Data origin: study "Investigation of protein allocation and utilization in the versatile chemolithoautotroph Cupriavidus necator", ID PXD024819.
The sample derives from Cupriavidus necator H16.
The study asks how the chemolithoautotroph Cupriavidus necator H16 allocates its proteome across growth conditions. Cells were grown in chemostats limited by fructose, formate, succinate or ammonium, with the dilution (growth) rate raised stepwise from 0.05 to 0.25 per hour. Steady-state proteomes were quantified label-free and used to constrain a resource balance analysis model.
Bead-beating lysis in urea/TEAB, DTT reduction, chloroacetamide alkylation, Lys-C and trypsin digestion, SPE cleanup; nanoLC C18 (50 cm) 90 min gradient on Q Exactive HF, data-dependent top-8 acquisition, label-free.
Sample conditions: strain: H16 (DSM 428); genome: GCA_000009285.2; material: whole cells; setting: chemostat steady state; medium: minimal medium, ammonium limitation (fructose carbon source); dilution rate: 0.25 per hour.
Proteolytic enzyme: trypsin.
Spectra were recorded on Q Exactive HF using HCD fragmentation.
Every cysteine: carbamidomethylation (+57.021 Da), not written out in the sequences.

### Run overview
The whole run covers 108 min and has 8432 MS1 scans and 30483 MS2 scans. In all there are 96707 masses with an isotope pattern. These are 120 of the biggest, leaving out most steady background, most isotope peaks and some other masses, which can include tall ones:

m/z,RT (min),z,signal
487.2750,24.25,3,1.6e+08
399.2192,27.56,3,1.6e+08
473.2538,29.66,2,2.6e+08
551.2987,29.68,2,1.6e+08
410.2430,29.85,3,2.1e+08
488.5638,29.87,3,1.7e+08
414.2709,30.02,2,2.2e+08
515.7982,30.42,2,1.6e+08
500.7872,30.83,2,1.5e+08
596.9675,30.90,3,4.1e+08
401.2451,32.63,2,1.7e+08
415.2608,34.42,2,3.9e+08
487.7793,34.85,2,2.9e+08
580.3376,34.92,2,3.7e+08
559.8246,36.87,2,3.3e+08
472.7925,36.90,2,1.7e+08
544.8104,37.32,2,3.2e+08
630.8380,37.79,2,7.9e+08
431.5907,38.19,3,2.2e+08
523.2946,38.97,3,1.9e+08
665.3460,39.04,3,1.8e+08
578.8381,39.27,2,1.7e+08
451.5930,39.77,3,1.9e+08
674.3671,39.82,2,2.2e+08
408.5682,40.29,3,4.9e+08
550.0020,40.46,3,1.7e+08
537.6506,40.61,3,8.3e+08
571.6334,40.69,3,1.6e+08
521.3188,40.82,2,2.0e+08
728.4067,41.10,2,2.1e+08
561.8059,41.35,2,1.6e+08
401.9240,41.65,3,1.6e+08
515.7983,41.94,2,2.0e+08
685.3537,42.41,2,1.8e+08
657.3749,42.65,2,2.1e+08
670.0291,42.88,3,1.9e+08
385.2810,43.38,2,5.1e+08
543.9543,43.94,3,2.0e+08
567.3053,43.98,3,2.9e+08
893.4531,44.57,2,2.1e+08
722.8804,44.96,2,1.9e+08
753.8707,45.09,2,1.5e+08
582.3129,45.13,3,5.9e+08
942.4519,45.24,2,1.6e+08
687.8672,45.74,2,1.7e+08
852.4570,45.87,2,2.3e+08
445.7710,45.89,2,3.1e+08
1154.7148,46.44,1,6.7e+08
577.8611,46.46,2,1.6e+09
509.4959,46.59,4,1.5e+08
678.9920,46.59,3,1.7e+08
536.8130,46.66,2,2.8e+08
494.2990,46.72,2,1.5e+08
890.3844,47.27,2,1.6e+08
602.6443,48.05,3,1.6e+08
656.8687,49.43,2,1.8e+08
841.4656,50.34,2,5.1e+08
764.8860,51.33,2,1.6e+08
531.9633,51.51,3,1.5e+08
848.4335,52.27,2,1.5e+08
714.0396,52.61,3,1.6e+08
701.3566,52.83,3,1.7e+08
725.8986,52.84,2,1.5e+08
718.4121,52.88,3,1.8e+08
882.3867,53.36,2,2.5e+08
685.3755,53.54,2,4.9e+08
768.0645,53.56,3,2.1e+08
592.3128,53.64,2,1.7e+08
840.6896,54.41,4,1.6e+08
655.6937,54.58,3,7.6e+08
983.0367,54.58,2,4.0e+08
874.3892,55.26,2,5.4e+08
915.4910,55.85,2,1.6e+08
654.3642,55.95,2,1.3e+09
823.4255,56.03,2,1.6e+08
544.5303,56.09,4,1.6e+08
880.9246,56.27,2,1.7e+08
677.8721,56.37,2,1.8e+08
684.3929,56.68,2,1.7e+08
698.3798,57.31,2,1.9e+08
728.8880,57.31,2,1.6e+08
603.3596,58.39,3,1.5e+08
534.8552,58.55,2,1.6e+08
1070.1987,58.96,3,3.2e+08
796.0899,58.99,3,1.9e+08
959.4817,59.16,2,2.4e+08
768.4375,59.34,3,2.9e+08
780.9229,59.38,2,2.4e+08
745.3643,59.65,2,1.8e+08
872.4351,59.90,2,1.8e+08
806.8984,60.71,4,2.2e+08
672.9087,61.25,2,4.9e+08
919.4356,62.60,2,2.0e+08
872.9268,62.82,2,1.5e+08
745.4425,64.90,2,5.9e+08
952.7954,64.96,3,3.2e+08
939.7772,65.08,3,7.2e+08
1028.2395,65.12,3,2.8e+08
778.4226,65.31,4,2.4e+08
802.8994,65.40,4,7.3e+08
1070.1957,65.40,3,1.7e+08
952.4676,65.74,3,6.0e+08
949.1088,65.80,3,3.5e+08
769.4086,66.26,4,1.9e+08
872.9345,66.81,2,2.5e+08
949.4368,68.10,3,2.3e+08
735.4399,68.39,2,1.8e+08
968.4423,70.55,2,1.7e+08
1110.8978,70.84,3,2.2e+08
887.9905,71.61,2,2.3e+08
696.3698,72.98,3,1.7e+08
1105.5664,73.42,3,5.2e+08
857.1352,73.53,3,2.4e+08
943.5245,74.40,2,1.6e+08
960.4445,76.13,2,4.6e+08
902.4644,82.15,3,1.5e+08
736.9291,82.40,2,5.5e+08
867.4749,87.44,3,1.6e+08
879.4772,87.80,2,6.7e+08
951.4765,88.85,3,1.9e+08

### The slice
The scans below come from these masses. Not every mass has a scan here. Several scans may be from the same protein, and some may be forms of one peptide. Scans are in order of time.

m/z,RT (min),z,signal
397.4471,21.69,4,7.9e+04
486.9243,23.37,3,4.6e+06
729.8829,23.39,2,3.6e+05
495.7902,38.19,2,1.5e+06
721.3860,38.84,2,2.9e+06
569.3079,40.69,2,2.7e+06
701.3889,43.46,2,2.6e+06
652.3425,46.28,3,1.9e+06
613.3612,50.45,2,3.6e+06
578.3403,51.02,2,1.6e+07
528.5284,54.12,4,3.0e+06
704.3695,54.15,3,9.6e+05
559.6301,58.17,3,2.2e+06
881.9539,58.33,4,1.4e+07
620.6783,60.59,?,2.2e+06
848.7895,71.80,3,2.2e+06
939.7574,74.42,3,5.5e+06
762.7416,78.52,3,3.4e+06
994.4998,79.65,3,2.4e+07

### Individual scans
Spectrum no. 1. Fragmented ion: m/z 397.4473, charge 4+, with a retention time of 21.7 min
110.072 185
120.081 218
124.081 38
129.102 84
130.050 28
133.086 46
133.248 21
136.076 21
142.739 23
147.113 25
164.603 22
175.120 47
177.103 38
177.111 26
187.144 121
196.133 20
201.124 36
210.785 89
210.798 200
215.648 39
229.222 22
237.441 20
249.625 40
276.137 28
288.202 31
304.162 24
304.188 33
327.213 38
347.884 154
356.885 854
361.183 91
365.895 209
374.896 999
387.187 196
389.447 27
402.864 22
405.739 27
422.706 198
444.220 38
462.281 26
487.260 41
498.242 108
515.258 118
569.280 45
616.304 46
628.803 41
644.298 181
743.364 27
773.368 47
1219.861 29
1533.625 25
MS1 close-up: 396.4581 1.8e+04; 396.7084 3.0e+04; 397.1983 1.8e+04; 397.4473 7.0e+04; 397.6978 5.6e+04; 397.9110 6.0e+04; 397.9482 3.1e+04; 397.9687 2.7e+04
Top candidate: SREAAEVAGFAHGER 99%
Assigned peaks:
* 110.072 = Imm-H
* 120.081 = Imm-F
* 175.120 = y1+
* 249.625 = y4++
* 276.137 = y5-H2O++
* 304.162 = y2+
* 361.183 = y3+
* 387.187 = y7++
* 422.706 = y8++
* 444.220 = b4+
* 487.260 = a5+
* 498.242 = y4+
* 515.258 = b5+
* 569.280 = y5+
* 616.304 = a6+
* 644.298 = b6+
* 743.364 = b7+
* 773.368 = y7+

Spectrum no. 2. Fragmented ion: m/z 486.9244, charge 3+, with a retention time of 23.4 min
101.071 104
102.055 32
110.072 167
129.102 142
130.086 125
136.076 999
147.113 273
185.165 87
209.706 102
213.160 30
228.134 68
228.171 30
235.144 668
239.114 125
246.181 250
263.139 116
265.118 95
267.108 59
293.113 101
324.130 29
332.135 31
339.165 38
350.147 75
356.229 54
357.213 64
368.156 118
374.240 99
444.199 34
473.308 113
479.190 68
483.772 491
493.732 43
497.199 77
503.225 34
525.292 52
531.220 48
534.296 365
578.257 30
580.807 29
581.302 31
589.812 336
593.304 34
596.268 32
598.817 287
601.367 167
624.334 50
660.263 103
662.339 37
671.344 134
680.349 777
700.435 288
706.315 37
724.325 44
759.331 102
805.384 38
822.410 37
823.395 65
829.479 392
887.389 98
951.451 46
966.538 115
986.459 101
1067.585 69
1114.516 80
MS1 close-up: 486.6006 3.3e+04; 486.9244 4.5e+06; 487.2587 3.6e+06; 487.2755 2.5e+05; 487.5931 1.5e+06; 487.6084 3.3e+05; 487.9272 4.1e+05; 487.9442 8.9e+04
Top candidate: VYETHEVQVQVK 99%
Assigned peaks:
* 101.071 = Imm-Q
* 102.055 = Imm-E
* 110.072 = Imm-H
* 129.102 = y1-H2O+
* 130.086 = y1-NH3+
* 136.076 = Imm-Y
* 147.113 = y1+
* 228.134 = int(VQ)
* 228.171 = y2-H2O+
* 235.144 = a2+
* 239.114 = int(TH)
* 246.181 = y2+
* 263.139 = b2+
* 265.118 = int(YE-CO)
* 267.108 = int(HE)
* 293.113 = int(YE)
* 350.147 = int(ETH-H2O)
* 356.229 = y3-H2O+
* 357.213 = y3-NH3+
* 368.156 = int(ETH)
* 374.240 = y3+
* 473.308 = y4+
* 483.772 = y8++
* 493.732 = b8++
* 497.199 = int(ETHE)
* 525.292 = y9-H2O++
* 531.220 = int(YETH)
* 534.296 = y9++
* 589.812 = y10-H2O++
* 598.817 = y10++
* 601.367 = y5+
* 671.344 = y11-H2O++
* 680.349 = y11++
* 700.435 = y6+
* 759.331 = b6+
* 829.479 = y7+
* 966.538 = y8+
* 986.459 = b8+
* 1067.585 = y9+

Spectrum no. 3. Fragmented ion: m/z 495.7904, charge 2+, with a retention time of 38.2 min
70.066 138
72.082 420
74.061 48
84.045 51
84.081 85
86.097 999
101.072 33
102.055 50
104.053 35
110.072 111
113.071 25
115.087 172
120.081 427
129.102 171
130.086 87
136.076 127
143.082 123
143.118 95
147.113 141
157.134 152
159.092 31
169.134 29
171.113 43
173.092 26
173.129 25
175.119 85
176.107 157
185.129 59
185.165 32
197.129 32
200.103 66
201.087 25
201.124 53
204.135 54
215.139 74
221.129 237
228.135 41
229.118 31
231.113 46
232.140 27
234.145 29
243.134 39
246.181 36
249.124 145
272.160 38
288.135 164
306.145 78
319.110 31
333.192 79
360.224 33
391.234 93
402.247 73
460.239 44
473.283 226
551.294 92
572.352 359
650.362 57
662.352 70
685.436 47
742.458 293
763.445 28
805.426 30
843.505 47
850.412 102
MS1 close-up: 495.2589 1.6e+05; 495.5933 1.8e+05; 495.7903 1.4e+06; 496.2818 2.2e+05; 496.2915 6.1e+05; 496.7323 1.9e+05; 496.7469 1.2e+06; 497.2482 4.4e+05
Top candidate: FTGIVAAVGR 99%
Assigned peaks:
* 72.082 = Imm-V
* 74.061 = Imm-T
* 86.097 = Imm-L/I
* 115.087 = int(AA-CO)
* 120.081 = Imm-F
* 143.082 = int(AA)
* 143.118 = int(GI-CO)
* 171.113 = int(GI)
* 175.119 = y1+
* 221.129 = a2+
* 228.135 = int(AVG)
* 231.113 = b2-H2O+
* 232.140 = y2+
* 249.124 = b2+
* 272.160 = int(TGI)
* 288.135 = b3-H2O+
* 306.145 = b3+
* 402.247 = y4+
* 473.283 = y5+
* 572.352 = y6+
* 685.436 = y7+
* 742.458 = y8+
* 843.505 = y9+

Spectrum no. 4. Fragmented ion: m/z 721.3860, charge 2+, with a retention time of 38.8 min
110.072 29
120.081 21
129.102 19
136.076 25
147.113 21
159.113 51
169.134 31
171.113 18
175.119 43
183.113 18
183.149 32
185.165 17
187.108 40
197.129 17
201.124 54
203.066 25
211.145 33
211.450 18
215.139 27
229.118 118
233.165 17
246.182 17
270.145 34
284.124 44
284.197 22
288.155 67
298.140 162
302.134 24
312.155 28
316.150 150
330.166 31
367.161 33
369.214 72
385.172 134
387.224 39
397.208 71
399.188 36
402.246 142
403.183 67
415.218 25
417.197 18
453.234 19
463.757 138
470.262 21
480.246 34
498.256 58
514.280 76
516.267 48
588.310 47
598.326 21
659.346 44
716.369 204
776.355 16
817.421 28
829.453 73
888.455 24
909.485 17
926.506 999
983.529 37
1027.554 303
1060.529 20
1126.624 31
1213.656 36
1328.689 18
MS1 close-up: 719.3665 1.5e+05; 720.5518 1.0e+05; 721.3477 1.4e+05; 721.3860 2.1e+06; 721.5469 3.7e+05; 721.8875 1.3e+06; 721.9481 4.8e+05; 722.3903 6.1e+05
Top candidate: IDSVTPLGAADAGVR 99%
Assigned peaks:
* 159.113 = int(SV-CO)
* 171.113 = int(LG)
* 175.119 = y1+
* 183.149 = int(PL-CO)
* 187.108 = int(SV)
* 201.124 = a2+
* 203.066 = int(DS)
* 211.145 = int(PL)
* 229.118 = b2+
* 284.124 = int(DSV-H2O)
* 288.155 = a3+
* 298.140 = b3-H2O+
* 302.134 = int(DSV)
* 316.150 = b3+
* 369.214 = int(TPLG)
* 387.224 = a4+
* 397.208 = b4-H2O+
* 402.246 = y4+
* 403.183 = int(DSVT)
* 415.218 = b4+
* 463.757 = y10++
* 498.256 = b5-H2O+
* 514.280 = y11++
* 516.267 = b5+
* 588.310 = y6+
* 598.326 = y13-H2O++
* 659.346 = y7+
* 716.369 = y8+
* 829.453 = y9+
* 909.485 = y10-NH3+
* 926.506 = y10+
* 1027.554 = y11+
* 1126.624 = y12+
* 1213.656 = y13+
* 1328.689 = y14+

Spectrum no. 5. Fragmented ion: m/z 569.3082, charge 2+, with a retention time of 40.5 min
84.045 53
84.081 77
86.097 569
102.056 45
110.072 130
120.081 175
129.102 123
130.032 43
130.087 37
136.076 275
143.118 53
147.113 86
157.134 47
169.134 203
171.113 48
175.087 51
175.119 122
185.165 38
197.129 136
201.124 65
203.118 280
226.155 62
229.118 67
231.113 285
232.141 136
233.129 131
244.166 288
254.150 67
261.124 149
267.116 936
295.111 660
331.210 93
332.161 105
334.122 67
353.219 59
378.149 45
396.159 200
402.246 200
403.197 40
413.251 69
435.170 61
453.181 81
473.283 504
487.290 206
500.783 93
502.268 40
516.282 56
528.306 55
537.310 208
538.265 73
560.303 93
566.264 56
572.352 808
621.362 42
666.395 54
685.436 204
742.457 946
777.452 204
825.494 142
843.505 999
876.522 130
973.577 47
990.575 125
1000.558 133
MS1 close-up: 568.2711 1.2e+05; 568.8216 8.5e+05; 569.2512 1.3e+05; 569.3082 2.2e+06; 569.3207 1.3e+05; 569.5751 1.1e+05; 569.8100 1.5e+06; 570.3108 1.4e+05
Compared with scan 3, the neutral mass is about 147.04 Da heavier. Recurring here: scan 3's y1+, y2+, y4+, y5+, y6+, y7+, y8+ and y9+. Shifted by that mass: scan 3's b2+ to 396.159 (b3+ here), b3+ to 453.181 (b4+ here).
Top candidate: M[Oxidation]FTGIVAAVGR 99%
Assigned peaks:
* 86.097 = Imm-L/I
* 120.081 = Imm-F
* 143.118 = int(GI-CO)
* 171.113 = int(GI)
* 175.119 = y1+
* 231.113 = b2-CH4SO+
* 232.141 = y2+
* 267.116 = a2+
* 295.111 = b2+
* 331.210 = y3+
* 332.161 = b3-CH4SO+
* 378.149 = b3-H2O+
* 396.159 = b3+
* 402.246 = y4+
* 413.251 = y9-H2O++
* 435.170 = b4-H2O+
* 453.181 = b4+
* 473.283 = y5+
* 502.268 = b5-CH4SO+
* 537.310 = p-CH4SO++
* 560.303 = p-H2O++
* 566.264 = b5+
* 572.352 = y6+
* 685.436 = y7+
* 742.457 = y8+
* 825.494 = y9-H2O+
* 843.505 = y9+
* 990.575 = y10+

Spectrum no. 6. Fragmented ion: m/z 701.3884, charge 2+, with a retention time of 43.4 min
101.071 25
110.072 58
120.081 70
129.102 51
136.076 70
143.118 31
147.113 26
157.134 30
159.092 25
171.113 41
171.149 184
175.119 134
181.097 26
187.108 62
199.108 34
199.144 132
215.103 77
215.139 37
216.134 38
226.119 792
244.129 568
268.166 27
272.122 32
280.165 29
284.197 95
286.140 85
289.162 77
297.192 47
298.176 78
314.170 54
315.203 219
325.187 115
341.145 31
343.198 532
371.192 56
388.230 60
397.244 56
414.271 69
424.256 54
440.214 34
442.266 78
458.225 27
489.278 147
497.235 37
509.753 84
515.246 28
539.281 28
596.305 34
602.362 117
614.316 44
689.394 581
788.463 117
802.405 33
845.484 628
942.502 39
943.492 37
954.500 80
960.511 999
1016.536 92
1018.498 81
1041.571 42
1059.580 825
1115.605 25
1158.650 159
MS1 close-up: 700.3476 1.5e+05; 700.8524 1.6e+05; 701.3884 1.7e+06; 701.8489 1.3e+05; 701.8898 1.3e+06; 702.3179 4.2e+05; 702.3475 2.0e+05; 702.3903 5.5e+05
Top candidate: GSVVVN[Deamidated]GVSLTVNR 99%
Assigned peaks:
* 171.149 = int(VV-CO)
* 175.119 = y1+
* 187.108 = int(SV)
* 199.144 = int(VV)
* 215.103 = int(VN[Deamidated])
* 215.139 = int(LT)
* 216.134 = a3+
* 226.119 = b3-H2O+
* 244.129 = b3+
* 272.122 = int(VN[Deamidated]G)
* 289.162 = y2+
* 314.170 = int(VVN[Deamidated])
* 315.203 = a4+
* 325.187 = b4-H2O+
* 343.198 = b4+
* 371.192 = int(VVN[Deamidated]G)
* 388.230 = y3+
* 414.271 = a5+
* 424.256 = b5-H2O+
* 442.266 = b5+
* 489.278 = y4+
* 539.281 = b6-H2O+
* 596.305 = b7-H2O+
* 602.362 = y5+
* 614.316 = b7+
* 689.394 = y6+
* 788.463 = y7+
* 845.484 = y8+
* 942.502 = y9-H2O+
* 943.492 = y9-NH3+
* 960.511 = y9+
* 1041.571 = y10-H2O+
* 1059.580 = y10+
* 1158.650 = y11+

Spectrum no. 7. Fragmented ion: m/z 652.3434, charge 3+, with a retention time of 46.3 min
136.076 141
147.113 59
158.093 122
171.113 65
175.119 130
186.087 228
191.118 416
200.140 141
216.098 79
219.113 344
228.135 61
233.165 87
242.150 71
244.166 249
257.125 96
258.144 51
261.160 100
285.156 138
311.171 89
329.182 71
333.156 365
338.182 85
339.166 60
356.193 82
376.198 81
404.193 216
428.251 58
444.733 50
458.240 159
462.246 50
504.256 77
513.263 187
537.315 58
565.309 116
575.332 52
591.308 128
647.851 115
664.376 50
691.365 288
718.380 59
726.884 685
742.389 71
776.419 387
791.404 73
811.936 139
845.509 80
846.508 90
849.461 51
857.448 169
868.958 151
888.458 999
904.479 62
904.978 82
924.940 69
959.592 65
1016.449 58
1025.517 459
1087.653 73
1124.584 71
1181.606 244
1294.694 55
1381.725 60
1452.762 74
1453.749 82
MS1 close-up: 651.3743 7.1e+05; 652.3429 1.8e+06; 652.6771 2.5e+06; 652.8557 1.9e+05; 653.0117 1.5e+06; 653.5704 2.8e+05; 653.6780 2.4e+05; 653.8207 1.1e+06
Top candidate: FANAVASLGVHPSEITWR 99%
Assigned peaks:
* 158.093 = y1-NH3+
* 171.113 = int(AV)
* 175.119 = y1+
* 186.087 = int(AN)
* 191.118 = a2+
* 219.113 = b2+
* 242.150 = int(AVA)
* 257.125 = int(ANA)
* 258.144 = int(VAS)
* 285.156 = int(NAV)
* 329.182 = int(AVAS)
* 333.156 = b3+
* 356.193 = int(ANAV)
* 376.198 = a4+
* 404.193 = b4+
* 444.733 = y7++
* 462.246 = y3+
* 504.256 = y8-H2O++
* 513.263 = y8++
* 575.332 = y4+
* 591.308 = y10++
* 647.851 = y11++
* 691.365 = y12++
* 726.884 = y13++
* 776.419 = y14++
* 791.404 = y6+
* 811.936 = y15++
* 868.958 = y16++
* 888.458 = y7+
* 904.479 = y17++
* 904.978 = y17++ M+1
* 1025.517 = y8+
* 1124.584 = y9+
* 1181.606 = y10+
* 1294.694 = y11+
* 1381.725 = y12+
* 1452.762 = y13+

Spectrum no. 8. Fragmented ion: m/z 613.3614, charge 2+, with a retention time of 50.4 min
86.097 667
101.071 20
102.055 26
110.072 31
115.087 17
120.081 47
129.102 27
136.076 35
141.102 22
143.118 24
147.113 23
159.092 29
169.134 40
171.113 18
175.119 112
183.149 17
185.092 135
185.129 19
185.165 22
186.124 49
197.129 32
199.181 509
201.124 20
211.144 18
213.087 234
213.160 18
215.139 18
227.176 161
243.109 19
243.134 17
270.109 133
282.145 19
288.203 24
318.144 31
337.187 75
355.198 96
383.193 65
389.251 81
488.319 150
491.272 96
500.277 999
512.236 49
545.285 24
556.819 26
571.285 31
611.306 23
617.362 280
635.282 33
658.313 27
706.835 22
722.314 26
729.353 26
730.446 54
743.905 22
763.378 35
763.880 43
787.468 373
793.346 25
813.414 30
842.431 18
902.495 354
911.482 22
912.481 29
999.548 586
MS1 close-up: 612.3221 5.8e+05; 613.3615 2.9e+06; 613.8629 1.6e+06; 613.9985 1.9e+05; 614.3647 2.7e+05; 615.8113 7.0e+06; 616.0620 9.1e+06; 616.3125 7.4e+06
Top candidate: LLPDGLEVTLR 99%
Assigned peaks:
* 86.097 = Imm-L/I
* 102.055 = Imm-E
* 143.118 = int(GL-CO)
* 171.113 = int(GL)
* 175.119 = y1+
* 183.149 = int(LP-CO)
* 185.092 = int(PD-CO)
* 197.129 = int(TL-H2O)
* 199.181 = a2+
* 201.124 = int(VT)
* 211.144 = int(LP)
* 213.087 = int(PD)
* 215.139 = int(TL)
* 227.176 = b2+
* 243.134 = int(LE)
* 270.109 = int(PDG)
* 288.203 = y2+
* 383.193 = int(LPDG)
* 389.251 = y3+
* 488.319 = y4+
* 491.272 = y9-H2O++
* 500.277 = y9++
* 512.236 = int(PDGLE)
* 556.819 = y10++
* 611.306 = int(PDGLEV)
* 617.362 = y5+
* 730.446 = y6+
* 787.468 = y7+
* 902.495 = y8+
* 999.548 = y9+

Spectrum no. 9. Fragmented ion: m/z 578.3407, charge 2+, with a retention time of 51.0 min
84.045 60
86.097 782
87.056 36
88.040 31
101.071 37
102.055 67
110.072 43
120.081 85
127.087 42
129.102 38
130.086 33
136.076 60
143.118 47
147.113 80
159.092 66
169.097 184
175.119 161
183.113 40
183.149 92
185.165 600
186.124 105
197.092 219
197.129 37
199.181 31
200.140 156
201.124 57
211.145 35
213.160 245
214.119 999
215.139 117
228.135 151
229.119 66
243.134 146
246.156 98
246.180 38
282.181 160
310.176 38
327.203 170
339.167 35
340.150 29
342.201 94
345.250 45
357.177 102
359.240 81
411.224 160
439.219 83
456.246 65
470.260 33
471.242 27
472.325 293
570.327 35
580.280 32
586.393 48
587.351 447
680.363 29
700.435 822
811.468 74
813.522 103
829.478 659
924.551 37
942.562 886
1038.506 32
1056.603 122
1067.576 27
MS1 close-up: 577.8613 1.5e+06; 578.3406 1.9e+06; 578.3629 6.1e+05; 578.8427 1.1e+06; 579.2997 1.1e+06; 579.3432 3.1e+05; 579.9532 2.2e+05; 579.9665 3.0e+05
Top candidate: VNLEIDLIAR 99%
Assigned peaks:
* 84.045 = Imm-E-H2O
* 86.097 = Imm-L/I
* 87.056 = Imm-N
* 88.040 = Imm-D
* 102.055 = Imm-E
* 175.119 = y1+
* 186.124 = a2+
* 197.092 = b2-NH3+
* 200.140 = int(NL-CO)
* 201.124 = int(ID-CO)
* 214.119 = b2+
* 215.139 = int(LE-CO)
* 228.135 = int(NL)
* 229.119 = int(ID)
* 243.134 = int(LE)
* 246.156 = y2+
* 310.176 = b3-NH3+
* 327.203 = b3+
* 339.167 = int(NLE-H2O)
* 357.177 = int(NLE)
* 359.240 = y3+
* 439.219 = b4-NH3+
* 456.246 = b4+
* 470.260 = int(NLEI)
* 471.242 = int(LEID)
* 472.325 = y4+
* 570.327 = y5-NH3+
* 587.351 = y5+
* 700.435 = y6+
* 811.468 = y7-H2O+
* 829.478 = y7+
* 924.551 = y8-H2O+
* 942.562 = y8+
* 1056.603 = y9+
Likely co-fragmented peptide: LVELNLQVVK [z=2] - y1+ 147.113, b2+ 213.160, y2+ 246.180, b3+ 342.201, y3+ 345.250, y5+ 586.393, y7+ 813.522

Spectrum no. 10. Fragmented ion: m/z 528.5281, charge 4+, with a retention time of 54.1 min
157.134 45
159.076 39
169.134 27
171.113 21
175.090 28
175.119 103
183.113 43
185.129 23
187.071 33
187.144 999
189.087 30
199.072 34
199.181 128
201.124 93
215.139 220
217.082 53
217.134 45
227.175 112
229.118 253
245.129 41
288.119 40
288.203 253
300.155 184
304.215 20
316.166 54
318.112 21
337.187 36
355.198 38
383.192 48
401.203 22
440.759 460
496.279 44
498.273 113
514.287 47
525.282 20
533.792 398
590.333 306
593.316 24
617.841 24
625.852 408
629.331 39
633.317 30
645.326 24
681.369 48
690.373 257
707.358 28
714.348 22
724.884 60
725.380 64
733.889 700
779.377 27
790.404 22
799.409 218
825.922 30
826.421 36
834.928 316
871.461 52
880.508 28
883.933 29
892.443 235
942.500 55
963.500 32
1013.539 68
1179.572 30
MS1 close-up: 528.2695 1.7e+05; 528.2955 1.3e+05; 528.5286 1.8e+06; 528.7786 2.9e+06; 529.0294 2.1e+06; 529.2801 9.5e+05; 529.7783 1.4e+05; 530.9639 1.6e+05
Top candidate: TILDAMSEALADGHRIEIR 99%
Assigned peaks:
* 157.134 = int(AL-CO)
* 159.076 = int(DA-CO)
* 175.119 = y1+
* 185.129 = int(AL)
* 187.071 = int(DA)
* 187.144 = a2+
* 189.087 = int(SE-CO)
* 199.072 = int(SE-H2O)
* 199.181 = int(IL-CO)
* 201.124 = int(LD-CO)
* 215.139 = b2+
* 217.082 = int(SE)
* 227.175 = int(IL)
* 229.118 = int(LD)
* 288.119 = int(SEA)
* 288.203 = y2+
* 300.155 = int(LDA)
* 318.112 = int(DAM)
* 401.203 = int(SEAL)
* 440.759 = y7++
* 496.279 = b5-H2O+
* 498.273 = y8++
* 514.287 = b5+
* 525.282 = y9-NH3++
* 533.792 = y9++
* 590.333 = y10++
* 625.852 = y11++
* 645.326 = b6+
* 681.369 = y12-H2O++
* 690.373 = y12++
* 714.348 = b7-H2O+
* 724.884 = y13-H2O++
* 725.380 = y13-NH3++
* 733.889 = y13++
* 790.404 = y14-H2O++
* 799.409 = y14++
* 825.922 = y15-H2O++
* 826.421 = y15-NH3++
* 834.928 = y15++
* 880.508 = y7+
* 883.933 = y16-NH3++
* 892.443 = y16++

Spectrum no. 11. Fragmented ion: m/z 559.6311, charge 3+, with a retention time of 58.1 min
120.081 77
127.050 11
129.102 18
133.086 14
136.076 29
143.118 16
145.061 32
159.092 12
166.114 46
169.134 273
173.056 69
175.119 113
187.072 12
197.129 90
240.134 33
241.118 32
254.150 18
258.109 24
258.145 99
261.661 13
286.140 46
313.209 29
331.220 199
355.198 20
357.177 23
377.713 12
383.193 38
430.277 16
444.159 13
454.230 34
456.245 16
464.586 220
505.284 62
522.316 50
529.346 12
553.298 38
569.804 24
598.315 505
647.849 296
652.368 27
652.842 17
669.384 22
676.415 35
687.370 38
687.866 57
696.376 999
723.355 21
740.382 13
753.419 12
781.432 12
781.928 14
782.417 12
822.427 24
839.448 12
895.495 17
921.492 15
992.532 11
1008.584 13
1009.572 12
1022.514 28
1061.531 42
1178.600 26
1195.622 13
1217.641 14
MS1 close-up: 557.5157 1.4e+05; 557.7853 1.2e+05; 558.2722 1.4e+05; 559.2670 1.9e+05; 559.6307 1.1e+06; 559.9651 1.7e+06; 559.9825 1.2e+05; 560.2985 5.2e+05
Top candidate: N[Deamidated]GLPVGEAVVFFDRR 98%
Assigned peaks:
* 120.081 = Imm-F
* 145.061 = a2+
* 166.114 = y2++
* 169.134 = int(PV-CO)
* 173.056 = b2+
* 175.119 = y1+
* 187.072 = int(GE)
* 197.129 = int(PV)
* 254.150 = int(PVG)
* 258.109 = int(GEA)
* 258.145 = a3+
* 286.140 = b3+
* 313.209 = y2-H2O+
* 331.220 = y2+
* 355.198 = a4+
* 357.177 = int(VGEA)
* 383.193 = b4+
* 454.230 = int(PVGEA)
* 464.586 = y12+++
* 505.284 = y8++
* 553.298 = int(PVGEAV)
* 569.804 = y9++
* 598.315 = y10++
* 647.849 = y11++
* 687.370 = y12-H2O++
* 687.866 = y12-NH3++
* 696.376 = y12++
* 723.355 = y5-NH3+
* 740.382 = y5+
* 781.432 = y14++
* 781.928 = y14++ M+1
* 822.427 = y6-NH3+
* 839.448 = y6+
* 921.492 = y7-NH3+
* 992.532 = y8-NH3+
* 1178.600 = y10-NH3+
* 1195.622 = y10+

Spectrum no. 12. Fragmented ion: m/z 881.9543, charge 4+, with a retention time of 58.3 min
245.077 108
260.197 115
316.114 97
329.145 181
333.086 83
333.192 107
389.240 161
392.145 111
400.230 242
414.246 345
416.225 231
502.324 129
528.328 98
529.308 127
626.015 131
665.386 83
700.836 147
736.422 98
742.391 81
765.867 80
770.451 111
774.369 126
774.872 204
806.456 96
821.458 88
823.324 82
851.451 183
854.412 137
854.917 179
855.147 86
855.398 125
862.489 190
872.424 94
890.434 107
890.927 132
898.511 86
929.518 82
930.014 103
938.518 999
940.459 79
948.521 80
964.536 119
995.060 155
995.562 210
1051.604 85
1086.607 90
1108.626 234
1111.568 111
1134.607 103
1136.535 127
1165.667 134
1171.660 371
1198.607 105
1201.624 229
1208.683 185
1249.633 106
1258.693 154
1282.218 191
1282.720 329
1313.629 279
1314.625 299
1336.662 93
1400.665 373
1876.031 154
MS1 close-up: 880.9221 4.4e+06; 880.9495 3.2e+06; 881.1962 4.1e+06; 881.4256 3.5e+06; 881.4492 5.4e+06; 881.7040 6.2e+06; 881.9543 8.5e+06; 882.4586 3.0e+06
Top candidate: VNDEADGCVFSINLIPHTVEVTTLQELKPGAR with an M+2 precursor 90%
Assigned peaks:
* 316.114 = int(DEA)
* 329.145 = b3+
* 333.086 = int(DGC)
* 400.230 = y4+
* 528.328 = y5+
* 626.015 = y17+++
* 770.451 = y7+
* 821.458 = y15++
* 855.147 = y23+++
* 898.511 = y8+
* 929.518 = y17-H2O++
* 930.014 = y17-NH3++
* 938.518 = y17++
* 995.060 = y18++
* 995.562 = y18++ M+1
* 1051.604 = y19++
* 1108.626 = y20++
* 1208.683 = y22++
* 1282.218 = y23++
* 1282.720 = y23++ M+1
* 1876.031 = y17+

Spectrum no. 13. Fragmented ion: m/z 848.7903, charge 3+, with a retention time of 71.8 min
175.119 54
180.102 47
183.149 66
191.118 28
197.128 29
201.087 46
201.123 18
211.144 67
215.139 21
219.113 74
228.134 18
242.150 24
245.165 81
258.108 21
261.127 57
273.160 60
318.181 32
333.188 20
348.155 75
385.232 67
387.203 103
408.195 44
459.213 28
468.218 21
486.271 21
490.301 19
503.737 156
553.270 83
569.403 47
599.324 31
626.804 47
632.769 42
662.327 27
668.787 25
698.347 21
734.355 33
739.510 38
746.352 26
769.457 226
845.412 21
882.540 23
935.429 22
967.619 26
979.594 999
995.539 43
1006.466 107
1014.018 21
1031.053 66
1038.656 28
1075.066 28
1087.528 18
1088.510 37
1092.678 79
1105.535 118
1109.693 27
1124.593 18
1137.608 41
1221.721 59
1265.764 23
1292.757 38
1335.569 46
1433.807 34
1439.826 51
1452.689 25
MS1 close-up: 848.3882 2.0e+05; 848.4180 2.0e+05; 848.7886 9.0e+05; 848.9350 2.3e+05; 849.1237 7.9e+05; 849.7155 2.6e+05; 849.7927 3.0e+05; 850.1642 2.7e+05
Top candidate: IM[Oxidation]FPTQSNAVFAELPLPAIEALR 99%
Assigned peaks:
* 175.119 = y1+
* 183.149 = int(LP-CO)
* 191.118 = int(FA-CO)
* 197.128 = b2-CH4SO+
* 201.087 = int(AE)
* 211.144 = int(LP)
* 219.113 = int(FA)
* 261.127 = b2+
* 318.181 = int(AVF)
* 348.155 = int(FAE)
* 385.232 = y7++
* 408.195 = b3+
* 490.301 = y9++
* 734.355 = b6+
* 769.457 = y7+
* 882.540 = y8+
* 935.429 = b8+
* 979.594 = y9+
* 1006.466 = b9+
* 1087.528 = b10-H2O+
* 1088.510 = b10-NH3+
* 1092.678 = y10+
* 1105.535 = b10+
* 1221.721 = y11+
* 1292.757 = y12+
* 1439.826 = y13+
* 1452.689 = b13+

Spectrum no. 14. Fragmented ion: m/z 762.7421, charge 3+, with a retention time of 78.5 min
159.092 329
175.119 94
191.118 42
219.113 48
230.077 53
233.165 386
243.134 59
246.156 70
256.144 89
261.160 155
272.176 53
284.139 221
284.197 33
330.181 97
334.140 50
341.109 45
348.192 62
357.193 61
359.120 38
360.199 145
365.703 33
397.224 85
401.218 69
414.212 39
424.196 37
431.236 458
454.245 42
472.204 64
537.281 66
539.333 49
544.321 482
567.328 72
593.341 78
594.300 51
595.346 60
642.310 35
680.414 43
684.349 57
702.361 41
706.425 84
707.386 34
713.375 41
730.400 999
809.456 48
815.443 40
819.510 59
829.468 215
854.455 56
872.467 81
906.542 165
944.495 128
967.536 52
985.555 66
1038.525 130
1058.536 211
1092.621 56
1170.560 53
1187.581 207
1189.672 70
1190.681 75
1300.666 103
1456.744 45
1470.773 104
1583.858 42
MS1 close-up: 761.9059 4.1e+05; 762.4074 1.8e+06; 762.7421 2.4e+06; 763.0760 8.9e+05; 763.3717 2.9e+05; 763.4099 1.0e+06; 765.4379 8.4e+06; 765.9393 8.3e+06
Top candidate: FISAPWLGLLENDVWLANAR with an M+1 precursor 99%
Assigned peaks:
* 159.092 = Imm-W
* 175.119 = y1+
* 230.077 = int(ND)
* 233.165 = a2+
* 243.134 = int(LE)
* 246.156 = y2+
* 256.144 = int(PW-CO)
* 261.160 = b2+
* 284.139 = int(PW)
* 284.197 = int(LGL)
* 330.181 = b3-H2O+
* 341.109 = int(END-H2O)
* 348.192 = b3+
* 357.193 = y6-NH3++
* 359.120 = int(END)
* 360.199 = y3+
* 365.703 = y6++
* 397.224 = int(PWL)
* 401.218 = b4-H2O+
* 414.212 = y4-NH3+
* 431.236 = y4+
* 454.245 = int(PWLG)
* 472.204 = int(LEND)
* 544.321 = y5+
* 567.328 = int(PWLGL)
* 594.300 = y10++
* 680.414 = int(PWLGLL)
* 684.349 = b6-H2O+
* 702.361 = b6+
* 713.375 = y6-NH3+
* 730.400 = y6+
* 815.443 = b7+
* 829.468 = y7+
* 854.455 = b8-H2O+
* 872.467 = b8+
* 944.495 = y8+
* 967.536 = b9-H2O+
* 985.555 = b9+
* 1058.536 = y9+
* 1170.560 = y10-NH3+
* 1187.581 = y10+
* 1300.666 = y11+
* 1456.744 = b13+
* 1470.773 = y13+
* 1583.858 = y14+

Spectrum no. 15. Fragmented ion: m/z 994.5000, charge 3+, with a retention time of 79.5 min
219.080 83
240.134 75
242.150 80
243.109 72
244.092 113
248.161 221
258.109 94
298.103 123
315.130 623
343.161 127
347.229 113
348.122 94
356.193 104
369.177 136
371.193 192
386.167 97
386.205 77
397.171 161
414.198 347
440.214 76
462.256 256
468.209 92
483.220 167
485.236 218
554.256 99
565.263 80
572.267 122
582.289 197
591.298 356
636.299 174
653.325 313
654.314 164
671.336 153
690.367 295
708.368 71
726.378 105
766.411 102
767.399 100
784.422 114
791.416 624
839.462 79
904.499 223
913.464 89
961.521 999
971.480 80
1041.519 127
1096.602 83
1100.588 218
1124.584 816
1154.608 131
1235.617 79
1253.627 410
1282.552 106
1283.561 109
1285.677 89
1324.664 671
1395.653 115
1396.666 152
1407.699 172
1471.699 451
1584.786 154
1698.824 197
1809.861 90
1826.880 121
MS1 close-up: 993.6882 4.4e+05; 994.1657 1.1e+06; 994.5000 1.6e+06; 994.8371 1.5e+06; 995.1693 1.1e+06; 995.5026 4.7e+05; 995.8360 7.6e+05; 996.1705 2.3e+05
Top candidate: unassigned

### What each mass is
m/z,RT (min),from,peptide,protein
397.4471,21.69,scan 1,SREAAEVAGFAHGER,DRBM domain-containing protein (Q0KCH6)
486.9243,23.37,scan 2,VYETHEVQVQVK,DRBM domain-containing protein (Q0KCH6)
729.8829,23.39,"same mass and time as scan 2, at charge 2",VYETHEVQVQVK,DRBM domain-containing protein (Q0KCH6)
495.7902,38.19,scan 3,FTGIVAAVGR,ribC
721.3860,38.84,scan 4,IDSVTPLGAADAGVR,ribC
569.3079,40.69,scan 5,M[Oxidation]FTGIVAAVGR,ribC
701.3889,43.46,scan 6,GSVVVN[Deamidated]GVSLTVNR,ribC
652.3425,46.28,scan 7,FANAVASLGVHPSEITWR,ltaA
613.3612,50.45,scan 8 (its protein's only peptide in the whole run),LLPDGLEVTLR,galM (rests on one peptide)
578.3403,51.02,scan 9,VNLEIDLIAR,ribC
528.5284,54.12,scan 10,TILDAMSEALADGHRIEIR,ihfB
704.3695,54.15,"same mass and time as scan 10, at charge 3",TILDAMSEALADGHRIEIR,ihfB
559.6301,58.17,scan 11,N[Deamidated]GLPVGEAVVFFDRR,ltaA
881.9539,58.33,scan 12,VNDEADGCVFSINLIPHTVEVTTLQELKPGAR with an M+2 precursor,ribC
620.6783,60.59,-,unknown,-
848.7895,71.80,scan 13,IM[Oxidation]FPTQSNAVFAELPLPAIEALR,ltaA
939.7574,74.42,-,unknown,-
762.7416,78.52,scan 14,FISAPWLGLLENDVWLANAR with an M+1 precursor,ltaA
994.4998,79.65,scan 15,unknown,-

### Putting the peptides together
- Scans 1 and 2: 2 peptides of DRBM domain-containing protein (H16_A1154, Q0KCH6). These scans cover residues 11-22 and 60-74 of its 80 residues.
- Scans 3, 4, 5, 6, 9 and 12: 6 peptides of Riboflavin synthase (ribC, Q0K7U5). These scans cover residues 1-26 and 138-193 of its 206 residues.
- Scans 7, 11, 13 and 14: 4 peptides of L-threonine aldolase (ltaA, Q0K830). These scans cover residues 175-192, 205-219, 240-259 and 280-302 of its 343 residues.